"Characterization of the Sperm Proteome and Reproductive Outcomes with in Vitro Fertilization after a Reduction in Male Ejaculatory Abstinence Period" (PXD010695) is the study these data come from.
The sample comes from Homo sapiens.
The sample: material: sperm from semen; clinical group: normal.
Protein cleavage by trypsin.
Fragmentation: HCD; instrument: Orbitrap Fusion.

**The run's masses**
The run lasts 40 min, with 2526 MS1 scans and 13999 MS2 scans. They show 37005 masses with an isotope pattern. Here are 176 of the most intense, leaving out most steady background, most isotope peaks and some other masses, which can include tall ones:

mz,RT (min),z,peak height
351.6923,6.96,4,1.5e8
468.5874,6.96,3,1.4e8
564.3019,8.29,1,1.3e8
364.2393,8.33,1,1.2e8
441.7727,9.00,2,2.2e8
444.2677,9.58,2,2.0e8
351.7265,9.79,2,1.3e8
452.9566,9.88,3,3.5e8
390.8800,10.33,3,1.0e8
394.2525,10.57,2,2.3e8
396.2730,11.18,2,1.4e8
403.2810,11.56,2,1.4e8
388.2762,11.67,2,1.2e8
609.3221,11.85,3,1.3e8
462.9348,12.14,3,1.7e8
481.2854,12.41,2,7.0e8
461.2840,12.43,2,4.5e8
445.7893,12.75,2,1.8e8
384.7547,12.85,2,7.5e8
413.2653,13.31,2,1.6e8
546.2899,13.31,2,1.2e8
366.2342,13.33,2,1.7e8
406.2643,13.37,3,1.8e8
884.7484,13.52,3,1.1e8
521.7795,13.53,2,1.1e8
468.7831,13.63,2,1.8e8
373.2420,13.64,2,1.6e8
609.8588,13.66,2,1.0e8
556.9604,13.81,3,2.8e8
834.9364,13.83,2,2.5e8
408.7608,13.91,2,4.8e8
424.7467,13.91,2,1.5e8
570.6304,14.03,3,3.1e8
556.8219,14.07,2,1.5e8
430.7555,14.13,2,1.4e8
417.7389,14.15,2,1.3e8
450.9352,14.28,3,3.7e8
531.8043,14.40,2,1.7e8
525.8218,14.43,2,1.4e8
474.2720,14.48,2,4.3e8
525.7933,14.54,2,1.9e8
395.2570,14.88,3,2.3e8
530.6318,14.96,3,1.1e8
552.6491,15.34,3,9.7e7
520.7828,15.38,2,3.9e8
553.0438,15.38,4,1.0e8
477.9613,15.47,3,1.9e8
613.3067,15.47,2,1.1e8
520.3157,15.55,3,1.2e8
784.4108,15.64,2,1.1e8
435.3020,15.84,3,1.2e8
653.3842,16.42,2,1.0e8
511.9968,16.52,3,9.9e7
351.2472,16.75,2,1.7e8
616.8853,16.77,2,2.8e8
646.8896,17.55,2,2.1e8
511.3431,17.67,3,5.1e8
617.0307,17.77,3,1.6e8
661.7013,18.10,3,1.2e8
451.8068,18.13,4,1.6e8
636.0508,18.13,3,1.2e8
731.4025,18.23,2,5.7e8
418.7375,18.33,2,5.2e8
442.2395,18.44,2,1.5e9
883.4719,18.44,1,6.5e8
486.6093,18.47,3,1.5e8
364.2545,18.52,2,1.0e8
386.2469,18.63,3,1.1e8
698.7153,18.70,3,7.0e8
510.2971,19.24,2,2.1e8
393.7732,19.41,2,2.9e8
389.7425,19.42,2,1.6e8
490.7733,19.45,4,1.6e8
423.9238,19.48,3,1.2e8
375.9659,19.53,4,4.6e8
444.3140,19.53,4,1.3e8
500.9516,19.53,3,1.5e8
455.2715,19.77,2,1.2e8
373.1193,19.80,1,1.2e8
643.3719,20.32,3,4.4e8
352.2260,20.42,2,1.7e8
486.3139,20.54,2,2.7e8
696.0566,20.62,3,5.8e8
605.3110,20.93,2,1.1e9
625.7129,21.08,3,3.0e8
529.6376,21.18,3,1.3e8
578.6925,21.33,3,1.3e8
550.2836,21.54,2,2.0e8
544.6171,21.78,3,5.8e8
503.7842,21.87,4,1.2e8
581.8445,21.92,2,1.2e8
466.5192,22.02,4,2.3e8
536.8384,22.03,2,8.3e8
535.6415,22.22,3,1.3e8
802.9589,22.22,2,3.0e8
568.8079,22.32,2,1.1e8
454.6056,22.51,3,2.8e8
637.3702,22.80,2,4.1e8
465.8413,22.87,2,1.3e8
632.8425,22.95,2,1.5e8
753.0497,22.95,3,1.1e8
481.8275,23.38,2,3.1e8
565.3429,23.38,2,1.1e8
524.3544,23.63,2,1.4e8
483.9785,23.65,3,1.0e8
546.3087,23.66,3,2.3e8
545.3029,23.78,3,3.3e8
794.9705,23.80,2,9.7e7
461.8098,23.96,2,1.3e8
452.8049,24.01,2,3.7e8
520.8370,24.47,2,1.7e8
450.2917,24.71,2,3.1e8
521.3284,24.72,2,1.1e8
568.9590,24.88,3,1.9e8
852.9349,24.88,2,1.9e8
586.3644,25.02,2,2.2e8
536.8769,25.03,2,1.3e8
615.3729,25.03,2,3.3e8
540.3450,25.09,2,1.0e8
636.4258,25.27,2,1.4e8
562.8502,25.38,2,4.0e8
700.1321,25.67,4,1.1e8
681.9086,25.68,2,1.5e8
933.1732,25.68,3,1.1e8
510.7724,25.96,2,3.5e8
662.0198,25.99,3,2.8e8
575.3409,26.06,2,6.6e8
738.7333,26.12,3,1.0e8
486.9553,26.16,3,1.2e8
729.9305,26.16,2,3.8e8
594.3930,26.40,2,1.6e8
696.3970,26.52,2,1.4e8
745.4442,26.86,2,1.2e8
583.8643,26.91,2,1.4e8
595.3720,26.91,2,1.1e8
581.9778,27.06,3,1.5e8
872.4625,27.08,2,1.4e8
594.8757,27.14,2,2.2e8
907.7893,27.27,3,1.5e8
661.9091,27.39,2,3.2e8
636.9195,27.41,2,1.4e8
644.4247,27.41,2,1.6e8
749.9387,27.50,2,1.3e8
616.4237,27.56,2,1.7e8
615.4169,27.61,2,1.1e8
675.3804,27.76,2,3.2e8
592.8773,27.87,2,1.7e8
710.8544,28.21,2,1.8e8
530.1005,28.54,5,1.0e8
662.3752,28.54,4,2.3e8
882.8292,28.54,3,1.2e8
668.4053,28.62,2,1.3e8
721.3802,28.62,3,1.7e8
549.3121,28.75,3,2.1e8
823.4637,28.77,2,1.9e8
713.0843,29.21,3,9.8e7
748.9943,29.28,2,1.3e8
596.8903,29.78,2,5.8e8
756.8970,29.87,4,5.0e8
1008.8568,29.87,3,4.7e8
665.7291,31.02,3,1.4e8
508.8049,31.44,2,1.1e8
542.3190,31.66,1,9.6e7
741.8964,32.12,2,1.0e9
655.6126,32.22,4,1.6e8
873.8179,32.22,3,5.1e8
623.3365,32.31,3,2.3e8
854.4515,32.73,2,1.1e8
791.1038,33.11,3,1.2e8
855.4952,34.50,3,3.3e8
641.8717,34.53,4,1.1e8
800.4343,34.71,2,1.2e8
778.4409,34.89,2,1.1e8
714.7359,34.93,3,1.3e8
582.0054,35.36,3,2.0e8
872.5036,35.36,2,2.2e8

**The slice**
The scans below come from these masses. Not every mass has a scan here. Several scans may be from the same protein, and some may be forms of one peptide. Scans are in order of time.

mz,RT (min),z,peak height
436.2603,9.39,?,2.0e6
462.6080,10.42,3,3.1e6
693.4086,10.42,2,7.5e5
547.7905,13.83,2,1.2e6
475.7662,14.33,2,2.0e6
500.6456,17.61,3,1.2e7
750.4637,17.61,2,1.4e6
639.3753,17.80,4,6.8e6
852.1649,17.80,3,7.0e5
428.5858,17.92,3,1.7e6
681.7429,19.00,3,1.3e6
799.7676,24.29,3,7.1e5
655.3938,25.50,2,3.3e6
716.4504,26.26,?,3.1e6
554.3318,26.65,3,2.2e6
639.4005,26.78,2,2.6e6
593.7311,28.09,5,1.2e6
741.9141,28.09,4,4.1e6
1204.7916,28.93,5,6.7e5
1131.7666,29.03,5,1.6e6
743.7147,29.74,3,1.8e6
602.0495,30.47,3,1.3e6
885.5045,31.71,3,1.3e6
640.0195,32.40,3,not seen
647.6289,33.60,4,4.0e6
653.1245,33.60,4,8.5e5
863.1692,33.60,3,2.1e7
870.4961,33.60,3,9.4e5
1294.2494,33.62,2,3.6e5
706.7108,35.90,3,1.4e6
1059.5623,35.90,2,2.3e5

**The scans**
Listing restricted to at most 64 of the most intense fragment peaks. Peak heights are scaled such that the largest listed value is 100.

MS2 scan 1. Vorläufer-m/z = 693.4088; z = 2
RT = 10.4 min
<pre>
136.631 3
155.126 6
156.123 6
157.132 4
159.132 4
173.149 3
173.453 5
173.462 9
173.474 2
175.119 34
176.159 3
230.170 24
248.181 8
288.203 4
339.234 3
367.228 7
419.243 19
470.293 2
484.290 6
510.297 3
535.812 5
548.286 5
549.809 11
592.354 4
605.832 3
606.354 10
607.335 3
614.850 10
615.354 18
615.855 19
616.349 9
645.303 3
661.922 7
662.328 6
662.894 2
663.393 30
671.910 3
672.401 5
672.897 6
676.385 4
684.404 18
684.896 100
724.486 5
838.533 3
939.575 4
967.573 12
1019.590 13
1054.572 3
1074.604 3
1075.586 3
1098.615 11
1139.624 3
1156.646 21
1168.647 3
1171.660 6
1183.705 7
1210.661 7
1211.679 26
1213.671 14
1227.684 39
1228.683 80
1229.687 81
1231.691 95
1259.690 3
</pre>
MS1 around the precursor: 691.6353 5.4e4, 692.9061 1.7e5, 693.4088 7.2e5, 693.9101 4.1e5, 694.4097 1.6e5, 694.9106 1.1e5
Match: (tmt)-HK(tmt)NEMLR (confident)
Ions assigned: prec-NH3²⁺ 684.896 | y1 175.119 | tag ion 230.170 | y3 419.243 | prec-H2O²⁺ 684.404 | y6 1019.590 | b4 967.573 | b5 1098.615 | b5²⁺ 549.809 | b6²⁺ 606.354 | b1 367.228 | b4²⁺ 484.290 | y5 662.328 | b2 724.486 | y4 548.286 | a4 939.575 | y2 288.203 | b3 838.533 | y6²⁺ 510.297 | y5-NH3 645.303 | a1 339.234

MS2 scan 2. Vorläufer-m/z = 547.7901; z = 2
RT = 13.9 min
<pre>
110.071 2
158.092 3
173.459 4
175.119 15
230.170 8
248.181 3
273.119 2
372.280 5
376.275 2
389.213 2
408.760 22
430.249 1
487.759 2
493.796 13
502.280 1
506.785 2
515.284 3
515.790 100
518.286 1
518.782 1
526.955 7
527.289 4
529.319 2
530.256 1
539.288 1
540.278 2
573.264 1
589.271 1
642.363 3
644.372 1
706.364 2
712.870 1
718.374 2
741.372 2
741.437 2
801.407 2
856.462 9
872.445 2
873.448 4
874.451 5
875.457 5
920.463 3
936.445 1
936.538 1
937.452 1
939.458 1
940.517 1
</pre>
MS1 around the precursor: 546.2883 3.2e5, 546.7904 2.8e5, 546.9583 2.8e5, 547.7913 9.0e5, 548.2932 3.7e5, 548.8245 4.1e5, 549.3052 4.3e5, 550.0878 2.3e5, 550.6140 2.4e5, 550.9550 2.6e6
Match: (tmt)-M(ox)ISEVDR (probable)
Ions assigned: prec-CH4SO²⁺ 515.790 | y1 175.119 | b6-CH4SO 856.462 | tag ion 230.170 | b4-CH4SO 642.363 | b6 920.463 | y1-NH3 158.092 | y3 389.213 | y6 718.374 | b4 706.364 | y2-NH3 273.119 | b5-CH4SO 741.437

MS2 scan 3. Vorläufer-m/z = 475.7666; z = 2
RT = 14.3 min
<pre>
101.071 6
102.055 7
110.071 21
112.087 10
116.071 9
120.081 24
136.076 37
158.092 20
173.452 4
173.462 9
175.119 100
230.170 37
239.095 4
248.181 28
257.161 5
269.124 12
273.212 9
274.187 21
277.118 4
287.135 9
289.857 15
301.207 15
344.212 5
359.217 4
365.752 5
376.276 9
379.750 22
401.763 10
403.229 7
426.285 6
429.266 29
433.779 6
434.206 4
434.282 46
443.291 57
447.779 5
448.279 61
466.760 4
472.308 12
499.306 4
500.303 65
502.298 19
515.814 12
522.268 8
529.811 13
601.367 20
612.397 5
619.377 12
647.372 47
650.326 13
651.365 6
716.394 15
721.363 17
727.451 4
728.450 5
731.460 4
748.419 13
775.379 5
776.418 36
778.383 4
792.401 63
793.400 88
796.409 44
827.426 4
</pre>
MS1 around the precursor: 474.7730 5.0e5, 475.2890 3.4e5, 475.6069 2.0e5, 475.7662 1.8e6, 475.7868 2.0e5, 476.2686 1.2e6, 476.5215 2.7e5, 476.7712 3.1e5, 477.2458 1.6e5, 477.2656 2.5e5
Match: none found

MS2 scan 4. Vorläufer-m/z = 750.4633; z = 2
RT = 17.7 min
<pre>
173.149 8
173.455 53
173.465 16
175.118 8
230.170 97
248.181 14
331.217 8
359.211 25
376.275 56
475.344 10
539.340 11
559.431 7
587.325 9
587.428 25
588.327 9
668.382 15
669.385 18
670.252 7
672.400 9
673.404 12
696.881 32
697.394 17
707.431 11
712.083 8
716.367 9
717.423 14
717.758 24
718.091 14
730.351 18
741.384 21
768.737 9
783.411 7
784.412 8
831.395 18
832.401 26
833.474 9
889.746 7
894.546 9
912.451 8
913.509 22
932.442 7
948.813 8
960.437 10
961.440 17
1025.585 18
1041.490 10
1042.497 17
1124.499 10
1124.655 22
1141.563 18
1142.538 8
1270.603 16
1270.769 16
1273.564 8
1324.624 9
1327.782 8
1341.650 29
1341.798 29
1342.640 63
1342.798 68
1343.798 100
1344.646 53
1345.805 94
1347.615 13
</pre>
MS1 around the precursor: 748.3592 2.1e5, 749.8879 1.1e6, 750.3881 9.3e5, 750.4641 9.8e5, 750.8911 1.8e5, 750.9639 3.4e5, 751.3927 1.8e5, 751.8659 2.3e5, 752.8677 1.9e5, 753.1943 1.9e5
Match: (tmt)-K(tmt)YGSMVK(tmt) (probable)
Ions assigned: tag ion 230.170 | y1 376.275 | b1 587.428 | y6 913.509 | b6 1124.655 | b5 1025.585 | y2 475.344 | b4 894.546 | a1 559.431
Further peaks fit a co-eluting peptide: (tmt)-EVEEDEYK(tmt), 2+, precursor 749.89. Ions: y2 539.340 | b3 587.325 | y3 668.382 | b4 716.367 | y4 783.411 | b5 831.395 | y5 912.451 | b6 960.437 | y6 1041.490

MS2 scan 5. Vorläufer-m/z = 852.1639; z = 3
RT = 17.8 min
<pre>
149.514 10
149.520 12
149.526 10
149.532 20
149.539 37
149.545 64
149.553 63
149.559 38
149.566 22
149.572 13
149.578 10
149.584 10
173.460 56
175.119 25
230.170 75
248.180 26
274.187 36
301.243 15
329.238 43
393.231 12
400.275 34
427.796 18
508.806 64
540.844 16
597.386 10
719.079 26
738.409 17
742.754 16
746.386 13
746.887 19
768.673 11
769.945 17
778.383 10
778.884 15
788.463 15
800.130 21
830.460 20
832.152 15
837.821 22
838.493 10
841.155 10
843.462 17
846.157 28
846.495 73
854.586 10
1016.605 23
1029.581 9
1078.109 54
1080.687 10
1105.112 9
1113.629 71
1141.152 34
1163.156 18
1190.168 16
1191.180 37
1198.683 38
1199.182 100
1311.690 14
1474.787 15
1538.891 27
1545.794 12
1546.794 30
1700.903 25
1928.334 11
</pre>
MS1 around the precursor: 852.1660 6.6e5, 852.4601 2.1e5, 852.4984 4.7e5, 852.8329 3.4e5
Match: (tmt)-VAPK(tmt)PELTEDQK(tmt)QEVR (confident)
Ions assigned: tag ion 230.170 | prec-NH3³⁺ 846.495 | y15²⁺ 1113.629 | y6²⁺ 508.806 | y14²⁺ 1078.109 | b1 329.238 | y2 274.187 | b14²⁺ 1141.152 | b2 400.275 | prec-H2O³⁺ 846.157 | b10 1538.891 | y14³⁺ 719.079 | y12 1700.903 | y1 175.119 | y6 1016.605 | b4²⁺ 427.796 | b10²⁺ 769.945 | y15³⁺ 742.754 | b6²⁺ 540.844 | a1 301.243 | b4 854.586 | b6 1080.687 | b7²⁺ 597.386 | y15-NH3²⁺ 1105.112 | y13²⁺ 1029.581

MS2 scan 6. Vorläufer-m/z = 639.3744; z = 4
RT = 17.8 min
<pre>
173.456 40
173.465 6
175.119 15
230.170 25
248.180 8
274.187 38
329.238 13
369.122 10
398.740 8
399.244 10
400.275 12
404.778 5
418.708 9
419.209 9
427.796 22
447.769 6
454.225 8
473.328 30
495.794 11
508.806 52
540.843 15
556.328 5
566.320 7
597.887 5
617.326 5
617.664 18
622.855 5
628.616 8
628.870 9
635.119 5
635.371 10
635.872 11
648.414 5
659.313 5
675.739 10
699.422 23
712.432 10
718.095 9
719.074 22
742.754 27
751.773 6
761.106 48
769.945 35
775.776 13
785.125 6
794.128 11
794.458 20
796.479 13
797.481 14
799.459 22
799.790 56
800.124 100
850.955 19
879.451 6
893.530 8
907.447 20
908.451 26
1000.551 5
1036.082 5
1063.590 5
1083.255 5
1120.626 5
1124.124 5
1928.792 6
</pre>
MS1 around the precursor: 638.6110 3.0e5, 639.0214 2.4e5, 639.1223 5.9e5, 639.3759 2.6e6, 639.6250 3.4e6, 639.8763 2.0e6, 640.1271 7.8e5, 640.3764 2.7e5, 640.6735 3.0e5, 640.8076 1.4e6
The same neutral mass as scan 5, at another charge and at about the same time. Shared peaks include that scan's b4²⁺, b6²⁺, b10²⁺, y1, y2, y6²⁺, y14³⁺ and y15³⁺.
Match: (tmt)-VAPK(tmt)PELTEDQK(tmt)QEVR (confident)
Ions assigned: y6²⁺ 508.806 | b14³⁺ 761.106 | y2 274.187 | b10²⁺ 769.945 | y15³⁺ 742.754 | tag ion 230.170 | b4²⁺ 427.796 | y14³⁺ 719.074 | b15³⁺ M+1 794.458 | y12²⁺ 850.955 | b6²⁺ 540.843 | y1 175.119 | b1 329.238 | b2 400.275 | b15³⁺ 794.128 | prec-NH3⁴⁺ M+1 635.371 | b9²⁺ 712.432 | b13³⁺ 718.095 | y7²⁺ 566.320 | prec-NH3⁴⁺ 635.119

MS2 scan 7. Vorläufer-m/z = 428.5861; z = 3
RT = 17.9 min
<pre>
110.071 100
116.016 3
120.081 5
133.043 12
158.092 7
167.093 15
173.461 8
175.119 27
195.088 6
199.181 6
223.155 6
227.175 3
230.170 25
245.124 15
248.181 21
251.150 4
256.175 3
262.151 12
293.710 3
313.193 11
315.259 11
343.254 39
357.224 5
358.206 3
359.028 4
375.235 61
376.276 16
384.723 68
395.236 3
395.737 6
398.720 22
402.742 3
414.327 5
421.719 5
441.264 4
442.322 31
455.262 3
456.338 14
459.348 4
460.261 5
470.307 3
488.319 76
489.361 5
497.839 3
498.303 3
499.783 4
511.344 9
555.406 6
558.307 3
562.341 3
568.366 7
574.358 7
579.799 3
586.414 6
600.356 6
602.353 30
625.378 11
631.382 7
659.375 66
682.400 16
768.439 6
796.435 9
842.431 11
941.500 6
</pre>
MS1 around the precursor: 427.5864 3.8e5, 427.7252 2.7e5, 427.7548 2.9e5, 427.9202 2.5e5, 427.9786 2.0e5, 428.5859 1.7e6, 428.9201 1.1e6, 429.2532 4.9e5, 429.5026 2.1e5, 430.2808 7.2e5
Match: (tmt)-LVC(cam)GHIISR (confident)
Ions assigned: Imm-H 110.071 | y4 488.319 | b4 659.375 | y3 375.235 | b1 343.254 | b2 442.322 | b3 602.353 | y1 175.119 | tag ion 230.170 | b5²⁺ 398.720 | y6 682.400 | y2-NH3 245.124 | internal GH-CO 167.093 | Imm-C(cam) 133.043 | y2 262.151 | y5²⁺ 313.193 | y5 625.378 | a1 315.259 | y7 842.431 | b5 796.435 | y1-NH3 158.092 | a3 574.358 | a4 631.382 | internal II-CO 199.181 | internal HI-CO 223.155 | y8 941.500 | internal GH 195.088 | a5 768.439 | y3-H2O 357.224 | a2 414.327 | y7²⁺ 421.719 | internal HI 251.150 | internal II 227.175 | b6²⁺ 455.262 | y4-H2O 470.307 | y3-NH3 358.206

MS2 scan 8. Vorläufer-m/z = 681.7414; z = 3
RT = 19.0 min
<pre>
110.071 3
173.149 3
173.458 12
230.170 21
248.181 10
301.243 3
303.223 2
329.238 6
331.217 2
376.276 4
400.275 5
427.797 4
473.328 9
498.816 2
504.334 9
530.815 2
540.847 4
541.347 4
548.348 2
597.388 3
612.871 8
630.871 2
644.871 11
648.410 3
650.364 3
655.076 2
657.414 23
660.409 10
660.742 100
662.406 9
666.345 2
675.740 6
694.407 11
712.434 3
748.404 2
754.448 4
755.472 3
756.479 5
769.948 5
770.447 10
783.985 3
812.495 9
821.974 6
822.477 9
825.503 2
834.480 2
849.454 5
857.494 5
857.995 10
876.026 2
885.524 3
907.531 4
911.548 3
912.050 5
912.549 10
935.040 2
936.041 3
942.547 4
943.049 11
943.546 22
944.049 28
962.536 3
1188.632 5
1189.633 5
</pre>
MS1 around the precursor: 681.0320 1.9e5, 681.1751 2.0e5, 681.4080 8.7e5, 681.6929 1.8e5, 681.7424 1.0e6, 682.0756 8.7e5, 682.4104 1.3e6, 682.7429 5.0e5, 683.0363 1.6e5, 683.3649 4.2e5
Match: (tmt)-VAPK(tmt)PELTEDQK(tmt) isolated at M+1 (confident)
Ions assigned: tag ion 230.170 | b10²⁺ M+1 770.447 | y11²⁺ M+1 857.995 | y2 504.334 | y10²⁺ M+1 822.477 | y10²⁺ 821.974 | prec-NH3³⁺ 675.740 | b1 329.238 | b10²⁺ 769.948 | b2 400.275 | y11²⁺ 857.494 | y8 M+1 1189.633 | y5 849.454 | y8 1188.632 | y1 376.276 | b6²⁺ M+1 541.347 | b6²⁺ 540.847 | b4²⁺ 427.797 | b9²⁺ 712.434 | b7²⁺ 597.388 | a1 301.243 | y6 962.536 | y4 748.404

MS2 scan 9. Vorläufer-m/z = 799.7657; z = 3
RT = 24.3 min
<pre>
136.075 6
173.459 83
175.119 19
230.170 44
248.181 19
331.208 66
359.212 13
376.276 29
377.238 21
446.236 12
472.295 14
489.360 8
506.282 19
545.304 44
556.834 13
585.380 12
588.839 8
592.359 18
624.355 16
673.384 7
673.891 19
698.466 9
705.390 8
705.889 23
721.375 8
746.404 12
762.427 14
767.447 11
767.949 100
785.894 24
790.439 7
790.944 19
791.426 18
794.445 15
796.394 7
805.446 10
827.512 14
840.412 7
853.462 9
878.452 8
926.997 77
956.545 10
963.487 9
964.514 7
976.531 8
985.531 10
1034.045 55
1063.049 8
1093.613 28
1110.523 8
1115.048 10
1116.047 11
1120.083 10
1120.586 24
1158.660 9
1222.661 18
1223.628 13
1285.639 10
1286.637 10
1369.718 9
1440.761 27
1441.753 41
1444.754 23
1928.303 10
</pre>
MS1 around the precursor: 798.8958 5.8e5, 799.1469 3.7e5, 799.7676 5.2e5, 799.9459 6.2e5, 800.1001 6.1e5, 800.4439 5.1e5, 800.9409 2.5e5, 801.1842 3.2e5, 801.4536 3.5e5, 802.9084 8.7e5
Match: (tmt)-EIIIEERPGQELTDVN(deam)GVR (confident)
Ions assigned: b14²⁺ 926.997 | y3 331.208 | b16²⁺ 1034.045 | y5 545.304 | tag ion 230.170 | y13 1441.753 | y14²⁺ 785.894 | y1 175.119 | b2 472.295 | b5 827.512 | b7²⁺ 556.834 | b1 359.212 | y4 446.236 | b3 585.380 | y12 M+1 1286.637 | y12 1285.639 | b6 956.545 | b4 698.466 | b15²⁺ 976.531 | y13²⁺ 721.375

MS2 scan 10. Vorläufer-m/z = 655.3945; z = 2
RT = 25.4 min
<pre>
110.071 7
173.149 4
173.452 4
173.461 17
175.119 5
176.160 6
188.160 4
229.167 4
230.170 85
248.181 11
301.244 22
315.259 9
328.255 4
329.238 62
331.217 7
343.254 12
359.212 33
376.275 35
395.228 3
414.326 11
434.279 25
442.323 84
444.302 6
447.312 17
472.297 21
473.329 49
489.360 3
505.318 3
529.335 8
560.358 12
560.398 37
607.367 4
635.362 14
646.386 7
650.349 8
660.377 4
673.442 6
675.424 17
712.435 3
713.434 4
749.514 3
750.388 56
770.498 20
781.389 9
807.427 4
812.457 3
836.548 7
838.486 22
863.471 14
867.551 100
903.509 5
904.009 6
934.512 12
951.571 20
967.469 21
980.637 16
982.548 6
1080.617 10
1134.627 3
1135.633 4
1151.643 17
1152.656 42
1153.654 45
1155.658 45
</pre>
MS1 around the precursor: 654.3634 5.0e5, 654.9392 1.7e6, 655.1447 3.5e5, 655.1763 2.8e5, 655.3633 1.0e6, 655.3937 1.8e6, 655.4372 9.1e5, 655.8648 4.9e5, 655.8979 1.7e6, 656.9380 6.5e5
Match: (tmt)-ELYDLAK(tmt) (confident)
Ions assigned: tag ion 230.170 | b4 750.388 | y3 560.398 | y1 376.275 | b1 359.212 | y5 838.486 | b2 472.297 | y6 951.571 | y4 675.424 | y2 447.312 | b5 863.471 | b3 635.362 | b6 934.512 | a1 331.217 | prec-H2O²⁺ 646.386 | a2 444.302 | a3 607.367
Further peaks fit a co-eluting peptide: (tmt)-IWMC(cam)GGK(tmt), 2+, precursor 655.36. Ions: b2 529.335 | y4 650.349 | b3 660.377 | y5 781.389 | y6 967.469

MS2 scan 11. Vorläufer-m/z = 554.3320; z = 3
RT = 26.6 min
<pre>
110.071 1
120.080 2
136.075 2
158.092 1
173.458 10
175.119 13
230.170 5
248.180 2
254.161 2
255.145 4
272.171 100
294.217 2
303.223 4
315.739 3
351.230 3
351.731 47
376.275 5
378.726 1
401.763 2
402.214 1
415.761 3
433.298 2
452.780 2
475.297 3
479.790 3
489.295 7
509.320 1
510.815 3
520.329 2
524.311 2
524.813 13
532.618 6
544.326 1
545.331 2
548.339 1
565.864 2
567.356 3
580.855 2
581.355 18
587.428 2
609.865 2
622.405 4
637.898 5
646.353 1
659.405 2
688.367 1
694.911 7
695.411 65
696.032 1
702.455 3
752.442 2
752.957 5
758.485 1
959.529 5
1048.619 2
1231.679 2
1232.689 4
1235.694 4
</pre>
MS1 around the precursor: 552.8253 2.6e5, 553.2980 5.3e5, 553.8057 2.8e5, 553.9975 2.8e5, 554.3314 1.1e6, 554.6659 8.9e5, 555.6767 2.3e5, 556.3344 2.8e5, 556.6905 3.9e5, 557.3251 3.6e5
Match: (tmt)-K(tmt)N(deam)GAFALLDPR (confident)
Ions assigned: y2 272.171 | b9²⁺ 695.411 | b2²⁺ 351.731 | b7²⁺ 581.355 | b6²⁺ 524.813 | y1 175.119 | b5²⁺ 489.295 | b8²⁺ 637.898 | tag ion 230.170 | y9 959.529 | y2-NH3 255.145 | b4²⁺ 415.761 | b2 702.455 | b1 587.428 | b6 1048.619 | Imm-F 120.080 | y2-H2O 254.161 | b1²⁺ 294.217 | y1-NH3 158.092

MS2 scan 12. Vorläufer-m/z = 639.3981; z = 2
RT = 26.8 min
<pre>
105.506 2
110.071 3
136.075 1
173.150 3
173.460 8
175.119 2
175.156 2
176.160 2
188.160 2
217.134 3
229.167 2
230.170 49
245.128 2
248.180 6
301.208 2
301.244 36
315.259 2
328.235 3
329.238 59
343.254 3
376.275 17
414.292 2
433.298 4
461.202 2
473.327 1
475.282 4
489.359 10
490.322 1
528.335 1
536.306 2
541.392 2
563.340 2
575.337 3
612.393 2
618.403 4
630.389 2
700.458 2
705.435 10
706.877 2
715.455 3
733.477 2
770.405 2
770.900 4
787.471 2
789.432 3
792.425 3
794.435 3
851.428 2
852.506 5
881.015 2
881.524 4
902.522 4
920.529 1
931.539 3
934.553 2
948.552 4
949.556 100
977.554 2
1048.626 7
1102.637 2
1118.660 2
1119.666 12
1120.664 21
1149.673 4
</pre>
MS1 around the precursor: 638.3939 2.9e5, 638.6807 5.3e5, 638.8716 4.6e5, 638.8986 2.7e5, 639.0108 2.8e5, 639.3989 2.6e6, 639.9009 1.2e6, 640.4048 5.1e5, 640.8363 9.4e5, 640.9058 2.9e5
Match: (tmt)-VPFSELK(tmt) (confident)
Ions assigned: y6 949.556 | b1 329.238 | tag ion 230.170 | a1 301.244 | y1 376.275 | y4 705.435 | y2 489.359 | y5 852.506 | y6²⁺ 475.282 | y3 618.403 | b6 902.522 | internal PF-CO 217.134 | b5 789.432 | y6-H2O 931.539 | internal PFSE 461.202 | internal PF 245.128 | prec-H2O²⁺ 630.389

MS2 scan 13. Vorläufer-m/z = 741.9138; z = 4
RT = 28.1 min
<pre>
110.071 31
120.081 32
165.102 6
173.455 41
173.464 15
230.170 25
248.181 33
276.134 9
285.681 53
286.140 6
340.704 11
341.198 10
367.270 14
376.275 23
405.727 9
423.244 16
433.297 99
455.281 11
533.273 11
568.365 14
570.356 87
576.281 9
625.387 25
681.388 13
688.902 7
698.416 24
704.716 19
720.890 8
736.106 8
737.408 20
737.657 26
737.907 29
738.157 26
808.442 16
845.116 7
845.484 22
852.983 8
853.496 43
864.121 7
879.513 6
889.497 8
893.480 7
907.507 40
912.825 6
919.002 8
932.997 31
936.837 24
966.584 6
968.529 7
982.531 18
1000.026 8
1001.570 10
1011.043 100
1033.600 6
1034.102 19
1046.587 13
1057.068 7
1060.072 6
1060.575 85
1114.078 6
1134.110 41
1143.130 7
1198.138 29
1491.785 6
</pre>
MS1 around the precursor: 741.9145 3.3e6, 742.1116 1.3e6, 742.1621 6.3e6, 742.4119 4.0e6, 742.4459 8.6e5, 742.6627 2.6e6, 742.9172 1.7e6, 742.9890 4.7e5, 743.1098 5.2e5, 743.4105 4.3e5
Match: (ac)-AK(tmt)AAAIGIDLGTTYSC(cam)VGVFQHGK(tmt) (probable)
Ions assigned: b18²⁺ 1011.043 | y2 433.297 | y3 570.356 | b19²⁺ 1060.575 | y3²⁺ 285.681 | b20²⁺ 1134.110 | Imm-F 120.081 | Imm-H 110.071 | b16²⁺ 932.997 | b21²⁺ 1198.138 | prec-NH3⁴⁺ M+1 737.907 | prec-NH3⁴⁺ M+2 738.157 | prec-NH3⁴⁺ 737.657 | tag ion 230.170 | y4 698.416 | y1 376.275 | y5 845.484 | prec-H2O⁴⁺ 737.408 | b17²⁺ 982.531 | y5²⁺ 423.244 | y4-NH3 681.388 | y7 1001.570 | y4-NH3²⁺ 341.198 | internal FQ 276.134 | b15²⁺ 852.983 | internal GID 286.140

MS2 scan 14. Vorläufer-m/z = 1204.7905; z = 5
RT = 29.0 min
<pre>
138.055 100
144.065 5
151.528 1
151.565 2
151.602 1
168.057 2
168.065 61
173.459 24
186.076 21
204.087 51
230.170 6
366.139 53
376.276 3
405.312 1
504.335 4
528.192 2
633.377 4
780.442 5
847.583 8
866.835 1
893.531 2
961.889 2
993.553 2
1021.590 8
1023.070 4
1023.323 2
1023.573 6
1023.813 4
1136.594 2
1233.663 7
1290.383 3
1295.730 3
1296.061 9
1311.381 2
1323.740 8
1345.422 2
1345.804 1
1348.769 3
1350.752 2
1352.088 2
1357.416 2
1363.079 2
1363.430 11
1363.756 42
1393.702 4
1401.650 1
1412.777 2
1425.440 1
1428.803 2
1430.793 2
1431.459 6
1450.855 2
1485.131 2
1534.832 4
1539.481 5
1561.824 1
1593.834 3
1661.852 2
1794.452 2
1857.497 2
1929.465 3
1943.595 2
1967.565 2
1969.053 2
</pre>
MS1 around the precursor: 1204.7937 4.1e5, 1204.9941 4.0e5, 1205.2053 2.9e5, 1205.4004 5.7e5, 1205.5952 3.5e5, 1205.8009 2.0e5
Match: (tmt)-FLK(tmt)PYTLEEQK(tmt)NLTVC(cam)PDGALFEQK(tmt) carrying about 2134 Da of N-glycan of unsettled composition, taking the precursor as the M+1 isotope peak (probable)
Ions assigned: ox HexNAc fragment 138.055 | ox HexNAc-2H2O 168.065 | ox HexHexNAc 366.139 | ox HexNAc 204.087 | Y1³⁺ M+1 1363.756 | ox HexNAc-H2O 186.076 | Y1³⁺ 1363.430 | Y0³⁺ M+1 1296.061 | y7 1021.590 | b3 847.583 | y9 1233.663 | tag ion 230.170 | y4 780.442 | ox HexNAc fragment 144.065 | y2 504.335 | y10 1393.702 | y3 633.377 | Y0³⁺ 1295.730 | y1 376.276 | y12 1593.834 | y5 893.531 | b8 1450.855 | Y3³⁺ 1485.131 | ox Hex2HexNAc 528.192

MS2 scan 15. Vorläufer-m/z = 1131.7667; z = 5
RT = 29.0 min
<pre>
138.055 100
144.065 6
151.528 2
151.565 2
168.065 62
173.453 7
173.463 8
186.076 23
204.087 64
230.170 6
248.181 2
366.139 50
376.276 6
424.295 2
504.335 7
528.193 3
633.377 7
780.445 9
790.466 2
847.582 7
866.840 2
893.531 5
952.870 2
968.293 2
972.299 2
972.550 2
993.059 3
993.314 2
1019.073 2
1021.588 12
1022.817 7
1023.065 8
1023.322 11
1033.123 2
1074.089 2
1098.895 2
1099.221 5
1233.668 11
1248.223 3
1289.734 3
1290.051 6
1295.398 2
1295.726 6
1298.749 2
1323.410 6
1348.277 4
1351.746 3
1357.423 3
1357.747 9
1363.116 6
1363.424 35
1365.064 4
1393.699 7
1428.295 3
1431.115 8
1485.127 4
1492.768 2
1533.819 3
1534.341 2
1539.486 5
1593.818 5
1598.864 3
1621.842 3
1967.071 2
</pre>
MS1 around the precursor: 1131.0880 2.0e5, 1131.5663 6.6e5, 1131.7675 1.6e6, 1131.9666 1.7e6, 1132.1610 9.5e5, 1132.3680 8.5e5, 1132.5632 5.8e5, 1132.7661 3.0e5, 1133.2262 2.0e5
Match: (tmt)-FLK(tmt)PYTLEEQK(tmt)N(HexNAc4Hex5Fuc1)LTVC(cam)PDGALFEQK(tmt) isolated at M+1 (probable)
Ions assigned: ox HexNAc fragment 138.055 | ox HexNAc 204.087 | ox HexNAc-2H2O 168.065 | ox HexHexNAc 366.139 | Y1³⁺ 1363.424 | ox HexNAc-H2O 186.076 | y7 1021.588 | y9 1233.668 | Y1⁴⁺ M+2 1023.322 | y4 780.445 | Y2³⁺ 1431.115 | Y1⁴⁺ M+1 1023.065 | y3 633.377 | y2 504.335 | b3 847.582 | y10 1393.699 | Y1⁴⁺ 1022.817 | y1 376.276 | Y0³⁺ 1295.726 | tag ion 230.170 | ox HexNAc fragment 144.065 | y5 893.531 | y12 1593.818 | Y3³⁺ 1485.127 | ox Hex2HexNAc 528.193 | y11 1492.768 | b11²⁺ 1033.123 | b3²⁺ 424.295 | b9²⁺ 790.466

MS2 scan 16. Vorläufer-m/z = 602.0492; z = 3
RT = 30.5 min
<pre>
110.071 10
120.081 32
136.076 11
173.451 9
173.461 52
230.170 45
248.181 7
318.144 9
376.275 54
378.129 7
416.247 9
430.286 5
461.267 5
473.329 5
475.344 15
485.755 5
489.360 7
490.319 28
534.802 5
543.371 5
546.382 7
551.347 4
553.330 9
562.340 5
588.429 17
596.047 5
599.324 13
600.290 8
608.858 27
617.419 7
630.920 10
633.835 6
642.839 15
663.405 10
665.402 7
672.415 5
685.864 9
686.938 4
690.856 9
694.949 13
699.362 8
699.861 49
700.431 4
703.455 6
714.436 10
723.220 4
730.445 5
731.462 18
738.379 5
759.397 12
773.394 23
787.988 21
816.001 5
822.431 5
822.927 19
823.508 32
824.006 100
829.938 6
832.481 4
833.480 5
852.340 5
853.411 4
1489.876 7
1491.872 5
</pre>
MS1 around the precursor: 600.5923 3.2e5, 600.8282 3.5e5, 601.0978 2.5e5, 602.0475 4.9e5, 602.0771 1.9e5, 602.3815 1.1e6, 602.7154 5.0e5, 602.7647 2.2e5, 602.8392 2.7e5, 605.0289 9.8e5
Match: (tmt)-WQSLK(tmt)DLVK(tmt) (confident)
Ions assigned: y1 376.275 | tag ion 230.170 | b6²⁺ 608.858 | y3 588.429 | y2 475.344 | y8²⁺ 694.949 | y7²⁺ 630.920 | b1 416.247 | b7²⁺ 665.402 | y4 703.455 | prec-H2O³⁺ 596.047 | b5²⁺ 551.347

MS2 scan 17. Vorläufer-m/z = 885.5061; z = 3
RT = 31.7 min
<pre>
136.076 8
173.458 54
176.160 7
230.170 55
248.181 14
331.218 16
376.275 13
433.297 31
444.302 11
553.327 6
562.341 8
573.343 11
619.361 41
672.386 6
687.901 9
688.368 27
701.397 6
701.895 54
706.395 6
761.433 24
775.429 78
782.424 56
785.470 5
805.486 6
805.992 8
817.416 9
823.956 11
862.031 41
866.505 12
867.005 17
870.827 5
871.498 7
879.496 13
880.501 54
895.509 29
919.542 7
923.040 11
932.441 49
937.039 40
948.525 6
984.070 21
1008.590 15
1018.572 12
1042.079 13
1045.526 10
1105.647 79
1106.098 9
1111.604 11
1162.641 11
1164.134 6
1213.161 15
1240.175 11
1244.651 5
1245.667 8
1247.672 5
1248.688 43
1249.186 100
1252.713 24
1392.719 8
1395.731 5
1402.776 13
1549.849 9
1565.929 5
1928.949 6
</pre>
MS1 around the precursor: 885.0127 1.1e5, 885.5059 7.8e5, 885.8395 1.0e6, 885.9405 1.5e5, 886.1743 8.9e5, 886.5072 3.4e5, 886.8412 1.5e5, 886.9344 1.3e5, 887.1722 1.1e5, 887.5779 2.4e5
Match: (tmt)-TIEDEDLK(tmt)FPLIYGEGK(tmt) (confident)
Ions assigned: y8 1105.647 | b9²⁺ 775.429 | y5 782.424 | tag ion 230.170 | b11²⁺ 880.501 | b8²⁺ 701.895 | b6 932.441 | y4 619.361 | y11²⁺ 862.031 | b12²⁺ 937.039 | y2 433.297 | y6 895.509 | b4 688.368 | y9 1252.713 | y13²⁺ 984.070 | b1 331.218 | y7 1008.590 | y1 376.275 | prec-H2O³⁺ 879.496 | b8 1402.776 | b13²⁺ 1018.572 | b10²⁺ 823.956 | b2 444.302 | y16²⁺ 1162.641 | b3 573.343 | b15²⁺ 1111.604 | b7 1045.526 | y15²⁺ 1106.098 | b5 817.416 | b9 1549.849 | Imm-Y 136.076 | y3 562.341 | y10²⁺ M+1 805.992 | b11-H2O²⁺ 871.498 | y12²⁺ 919.542 | y8²⁺ 553.327 | y10²⁺ 805.486

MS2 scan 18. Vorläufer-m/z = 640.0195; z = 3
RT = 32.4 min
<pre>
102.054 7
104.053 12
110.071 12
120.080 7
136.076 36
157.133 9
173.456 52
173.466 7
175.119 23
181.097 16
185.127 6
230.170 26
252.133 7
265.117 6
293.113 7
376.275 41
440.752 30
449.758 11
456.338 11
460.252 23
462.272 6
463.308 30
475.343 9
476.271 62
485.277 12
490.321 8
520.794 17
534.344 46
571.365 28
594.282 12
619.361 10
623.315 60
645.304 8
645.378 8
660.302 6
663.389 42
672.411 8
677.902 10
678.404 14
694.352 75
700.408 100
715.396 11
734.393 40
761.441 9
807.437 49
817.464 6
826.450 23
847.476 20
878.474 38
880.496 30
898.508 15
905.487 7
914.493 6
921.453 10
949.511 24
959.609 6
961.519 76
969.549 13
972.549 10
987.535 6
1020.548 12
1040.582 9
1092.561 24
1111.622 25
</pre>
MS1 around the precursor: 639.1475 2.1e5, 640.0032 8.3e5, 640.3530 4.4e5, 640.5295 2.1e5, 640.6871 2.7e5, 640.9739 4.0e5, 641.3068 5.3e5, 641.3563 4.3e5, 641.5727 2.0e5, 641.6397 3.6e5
Match: (tmt)-IIN(deam)EPTAAAIAYGLDR (confident)
Ions assigned: b4 700.408 | y6 694.352 | y5 623.315 | y7 807.437 | y8 878.474 | Imm-Y 136.076 | b6-H2O 880.496 | b3 571.365 | tag ion 230.170 | b9 1111.622 | y9 949.511 | y1 175.119 | y4 460.252 | b6 898.508 | b7 969.549 | y10 1020.548 | b2 456.338 | internal AI-CO 157.133 | b8 1040.582 | a4 672.411 | Imm-E 102.054 | internal AI 185.127

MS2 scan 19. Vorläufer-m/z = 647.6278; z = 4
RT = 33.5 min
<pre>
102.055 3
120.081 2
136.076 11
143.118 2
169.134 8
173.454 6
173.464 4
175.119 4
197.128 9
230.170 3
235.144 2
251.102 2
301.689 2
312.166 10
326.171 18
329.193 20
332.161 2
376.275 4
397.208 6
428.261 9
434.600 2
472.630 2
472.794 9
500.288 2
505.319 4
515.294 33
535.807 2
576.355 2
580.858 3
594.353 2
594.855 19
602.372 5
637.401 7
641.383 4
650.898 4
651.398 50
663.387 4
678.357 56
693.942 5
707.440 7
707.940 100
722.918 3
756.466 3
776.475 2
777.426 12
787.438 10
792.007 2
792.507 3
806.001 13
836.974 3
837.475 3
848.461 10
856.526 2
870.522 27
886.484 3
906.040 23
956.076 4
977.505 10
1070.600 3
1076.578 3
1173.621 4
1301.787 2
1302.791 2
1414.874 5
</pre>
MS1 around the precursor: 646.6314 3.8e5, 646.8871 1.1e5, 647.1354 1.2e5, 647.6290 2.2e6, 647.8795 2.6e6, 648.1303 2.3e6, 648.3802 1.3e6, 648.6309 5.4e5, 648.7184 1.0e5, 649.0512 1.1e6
Match: (tmt)-DLEK(tmt)PFLLPVEAVYSVPGR (confident)
Ions assigned: b8²⁺ 707.940 | y6 678.357 | b7²⁺ 651.398 | y5 515.294 | b11²⁺ 870.522 | b12²⁺ 906.040 | y3 329.193 | b6²⁺ 594.855 | internal PVE 326.171 | b10²⁺ 806.001 | y7 777.426 | Imm-Y 136.076 | y8 848.461 | y9 977.505 | y3-NH3 312.166 | b4²⁺ 472.794 | internal PV 197.128 | y4 428.261 | internal PV-CO 169.134 | internal PVEA 397.208 | b8 1414.874 | y11 1173.621 | y1 175.119 | Imm-E 102.055 | tag ion 230.170 | y10 1076.578 | b9²⁺ 756.466 | Imm-F 120.081 | b7 M+1 1302.791 | b7 1301.787 | internal YS 251.102

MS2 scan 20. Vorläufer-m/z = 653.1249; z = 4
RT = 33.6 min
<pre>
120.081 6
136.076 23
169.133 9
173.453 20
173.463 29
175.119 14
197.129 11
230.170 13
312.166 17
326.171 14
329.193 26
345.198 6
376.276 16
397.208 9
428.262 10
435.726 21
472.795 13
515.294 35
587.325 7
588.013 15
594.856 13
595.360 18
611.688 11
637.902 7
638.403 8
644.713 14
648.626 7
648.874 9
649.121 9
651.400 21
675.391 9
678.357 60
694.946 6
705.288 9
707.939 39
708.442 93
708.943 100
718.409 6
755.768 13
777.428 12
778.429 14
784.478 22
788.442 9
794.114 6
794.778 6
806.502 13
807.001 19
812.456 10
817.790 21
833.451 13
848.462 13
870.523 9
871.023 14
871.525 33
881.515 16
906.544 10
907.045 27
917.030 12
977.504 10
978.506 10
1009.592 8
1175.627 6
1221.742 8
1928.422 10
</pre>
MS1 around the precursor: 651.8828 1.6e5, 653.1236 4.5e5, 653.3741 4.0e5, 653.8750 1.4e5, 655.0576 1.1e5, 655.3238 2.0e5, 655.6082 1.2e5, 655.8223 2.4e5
Relative to scan 19, this peptide measures about 21.99 Da heavier. Shared peaks include that scan's b8²⁺, y1, y3, y4, y5, y6, y7 and y8. Shifted by that mass, divided by the ion's charge: that scan's b11²⁺ to 881.515, b12²⁺ to 917.030.
Match: (tmt)-DLEK(tmt)PFLLPVEAVYSVPGR plus a sodium ion in place of a proton (+21.982 Da), site not determined (probable)
Ions assigned: y6 678.357 | b8²⁺ 707.939 | y5 515.294 | y3 329.193 | Imm-Y 136.076 | b7²⁺ 651.400 | b6²⁺ M+1 595.360 | y3-NH3 312.166 | b11²⁺ 881.515 | y1 175.119 | b6²⁺ 594.856 | y18³⁺ 755.768 | tag ion 230.170 | b4²⁺ 472.795 | y8 848.462 | y15²⁺ 833.451 | y7 777.428 | b12²⁺ 917.030 | y4 428.262 | prec-H2O⁴⁺ M+1 648.874 | prec-H2O⁴⁺ M+2 649.121 | prec-H2O⁴⁺ 648.626 | b3 587.325 | Imm-F 120.081 | b1 345.198

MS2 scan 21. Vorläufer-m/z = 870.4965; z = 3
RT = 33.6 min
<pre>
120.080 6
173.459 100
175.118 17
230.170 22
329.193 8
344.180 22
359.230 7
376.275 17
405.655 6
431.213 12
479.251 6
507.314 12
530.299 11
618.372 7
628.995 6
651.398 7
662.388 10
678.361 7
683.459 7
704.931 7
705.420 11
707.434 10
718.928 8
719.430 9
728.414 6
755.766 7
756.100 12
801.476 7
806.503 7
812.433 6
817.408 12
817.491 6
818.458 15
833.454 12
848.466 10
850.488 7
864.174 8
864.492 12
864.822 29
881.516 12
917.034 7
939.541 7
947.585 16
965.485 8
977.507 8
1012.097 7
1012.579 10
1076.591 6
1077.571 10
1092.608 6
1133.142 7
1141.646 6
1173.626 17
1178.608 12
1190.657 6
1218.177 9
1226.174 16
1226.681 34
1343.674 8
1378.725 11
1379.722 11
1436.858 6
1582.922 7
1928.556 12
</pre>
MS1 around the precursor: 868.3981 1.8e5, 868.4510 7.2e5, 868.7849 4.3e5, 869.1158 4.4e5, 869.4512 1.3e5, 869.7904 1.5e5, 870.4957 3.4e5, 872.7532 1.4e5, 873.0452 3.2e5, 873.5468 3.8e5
Match: no confident match

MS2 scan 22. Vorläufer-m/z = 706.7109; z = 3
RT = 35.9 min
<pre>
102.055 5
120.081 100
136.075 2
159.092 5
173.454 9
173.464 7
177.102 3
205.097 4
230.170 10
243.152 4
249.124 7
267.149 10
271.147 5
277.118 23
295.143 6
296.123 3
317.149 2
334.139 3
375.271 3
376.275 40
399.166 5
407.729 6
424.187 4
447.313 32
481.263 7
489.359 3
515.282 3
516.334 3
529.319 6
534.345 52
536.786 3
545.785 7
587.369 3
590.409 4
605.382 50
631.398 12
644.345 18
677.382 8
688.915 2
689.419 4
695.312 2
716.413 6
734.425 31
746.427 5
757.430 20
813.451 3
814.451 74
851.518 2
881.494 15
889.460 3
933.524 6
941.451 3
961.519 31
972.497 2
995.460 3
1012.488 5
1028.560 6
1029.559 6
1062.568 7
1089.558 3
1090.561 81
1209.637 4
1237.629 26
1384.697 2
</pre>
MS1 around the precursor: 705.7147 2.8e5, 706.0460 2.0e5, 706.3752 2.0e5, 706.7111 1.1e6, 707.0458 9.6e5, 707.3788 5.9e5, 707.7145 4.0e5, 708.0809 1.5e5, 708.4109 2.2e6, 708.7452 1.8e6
Match: (tmt)-LADDLGFEFFEASAK(tmt) (confident)
Ions assigned: Imm-F 120.081 | b8 1090.561 | b6 814.451 | y3 534.345 | y4 605.382 | y1 376.275 | y2 447.313 | y5 734.425 | b7 961.519 | b9 1237.629 | internal FE 277.118 | b5 757.430 | b4 644.345 | y6 881.494 | internal FF-CO 267.149 | tag ion 230.170 | internal FE-CO 249.124 | a8 1062.568 | y7 M+1 1029.559 | internal FF 295.143 | y5-H2O 716.413 | b3 529.319 | a7 933.524 | y7 1028.560 | Imm-E 102.055 | internal FEF 424.187 | internal GF 205.097 | a9 1209.637 | internal GFE 334.139 | y4-H2O 587.369 | y3-H2O 516.334 | internal GF-CO 177.102 | b10 1384.697

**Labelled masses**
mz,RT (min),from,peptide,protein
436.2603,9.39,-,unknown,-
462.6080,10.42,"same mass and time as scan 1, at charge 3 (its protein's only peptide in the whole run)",(tmt)-HK(tmt)NEMLR,ATAD3A (or a close relative) (rests on one peptide)
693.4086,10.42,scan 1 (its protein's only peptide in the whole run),(tmt)-HK(tmt)NEMLR,ATAD3A (or a close relative) (rests on one peptide)
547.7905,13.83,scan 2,(tmt)-M(ox)ISEVDR,CETN1
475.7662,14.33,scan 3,unknown,-
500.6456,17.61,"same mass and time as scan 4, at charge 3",(tmt)-K(tmt)YGSMVK(tmt),SPMIP1
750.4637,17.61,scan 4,(tmt)-K(tmt)YGSMVK(tmt),SPMIP1
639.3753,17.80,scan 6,(tmt)-VAPK(tmt)PELTEDQK(tmt)QEVR,CETN1
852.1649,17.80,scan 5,(tmt)-VAPK(tmt)PELTEDQK(tmt)QEVR,CETN1
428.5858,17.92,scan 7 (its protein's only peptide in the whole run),(tmt)-LVC(cam)GHIISR,RMND5A (rests on one peptide)
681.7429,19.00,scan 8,(tmt)-VAPK(tmt)PELTEDQK(tmt) isolated at M+1,CETN1
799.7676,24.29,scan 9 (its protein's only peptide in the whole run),(tmt)-EIIIEERPGQELTDVN(deam)GVR,MRI1 (rests on one peptide)
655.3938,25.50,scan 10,(tmt)-ELYDLAK(tmt),CPA5
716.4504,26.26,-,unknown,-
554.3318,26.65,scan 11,(tmt)-K(tmt)N(deam)GAFALLDPR,SPMIP1
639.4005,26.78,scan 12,(tmt)-VPFSELK(tmt),CPA5
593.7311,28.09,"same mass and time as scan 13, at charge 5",(ac)-AK(tmt)AAAIGIDLGTTYSC(cam)VGVFQHGK(tmt),HSPA1A
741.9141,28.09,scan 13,(ac)-AK(tmt)AAAIGIDLGTTYSC(cam)VGVFQHGK(tmt),HSPA1A
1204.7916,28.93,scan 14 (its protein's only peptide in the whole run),"(tmt)-FLK(tmt)PYTLEEQK(tmt)NLTVC(cam)PDGALFEQK(tmt), glycosylated (about 2134 Da of glycan, composition uncertain), taking the precursor as the M+1 isotope peak",ATP1B3 (rests on one peptide)
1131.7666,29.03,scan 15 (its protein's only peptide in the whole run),(tmt)-FLK(tmt)PYTLEEQK(tmt)N(HexNAc4Hex5Fuc1)LTVC(cam)PDGALFEQK(tmt) isolated at M+1,ATP1B3 (rests on one peptide)
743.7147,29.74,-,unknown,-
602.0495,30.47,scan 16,(tmt)-WQSLK(tmt)DLVK(tmt),HNRNPM
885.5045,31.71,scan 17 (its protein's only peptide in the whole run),(tmt)-TIEDEDLK(tmt)FPLIYGEGK(tmt),PPM1H (rests on one peptide)
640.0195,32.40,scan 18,(tmt)-IIN(deam)EPTAAAIAYGLDR,HSPA1A (or a close relative)
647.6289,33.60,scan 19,(tmt)-DLEK(tmt)PFLLPVEAVYSVPGR,TUFM
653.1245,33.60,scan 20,"(tmt)-DLEK(tmt)PFLLPVEAVYSVPGR, carrying a sodium ion in place of a proton (+21.982 Da) at an undetermined site",TUFM
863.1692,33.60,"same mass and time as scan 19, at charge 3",(tmt)-DLEK(tmt)PFLLPVEAVYSVPGR,TUFM
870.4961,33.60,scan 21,unknown,-
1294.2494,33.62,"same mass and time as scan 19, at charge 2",(tmt)-DLEK(tmt)PFLLPVEAVYSVPGR,TUFM
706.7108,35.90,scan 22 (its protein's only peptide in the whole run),(tmt)-LADDLGFEFFEASAK(tmt),RAB3D (rests on one peptide)
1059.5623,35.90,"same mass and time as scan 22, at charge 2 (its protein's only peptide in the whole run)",(tmt)-LADDLGFEFFEASAK(tmt),RAB3D (rests on one peptide)

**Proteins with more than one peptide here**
- Scans 2, 5, 6 and 8: 3 peptides of Centrin-1 (CETN1, Q12798). These scans cover residues 19-34 and 72-78 of its 172 residues.
- Scans 4 and 11: 2 peptides of Protein SPMIP1 (SPMIP1, A0A1B0GUX0). These scans cover residues 32-38 and 162-172 of its 176 residues.
- Scans 10 and 12: 2 peptides of Carboxypeptidase A5 (CPA5, Q8WXQ8). These scans cover residues 84-90 and 345-351 of its 436 residues.
- Scans 13 and 18: 2 peptides of Heat shock 70 kDa protein 1A (HSPA1A, P0DMV8). These scans cover residues 2-25 and 172-187 of its 641 residues. 1 of the peptides could also come from a close relative.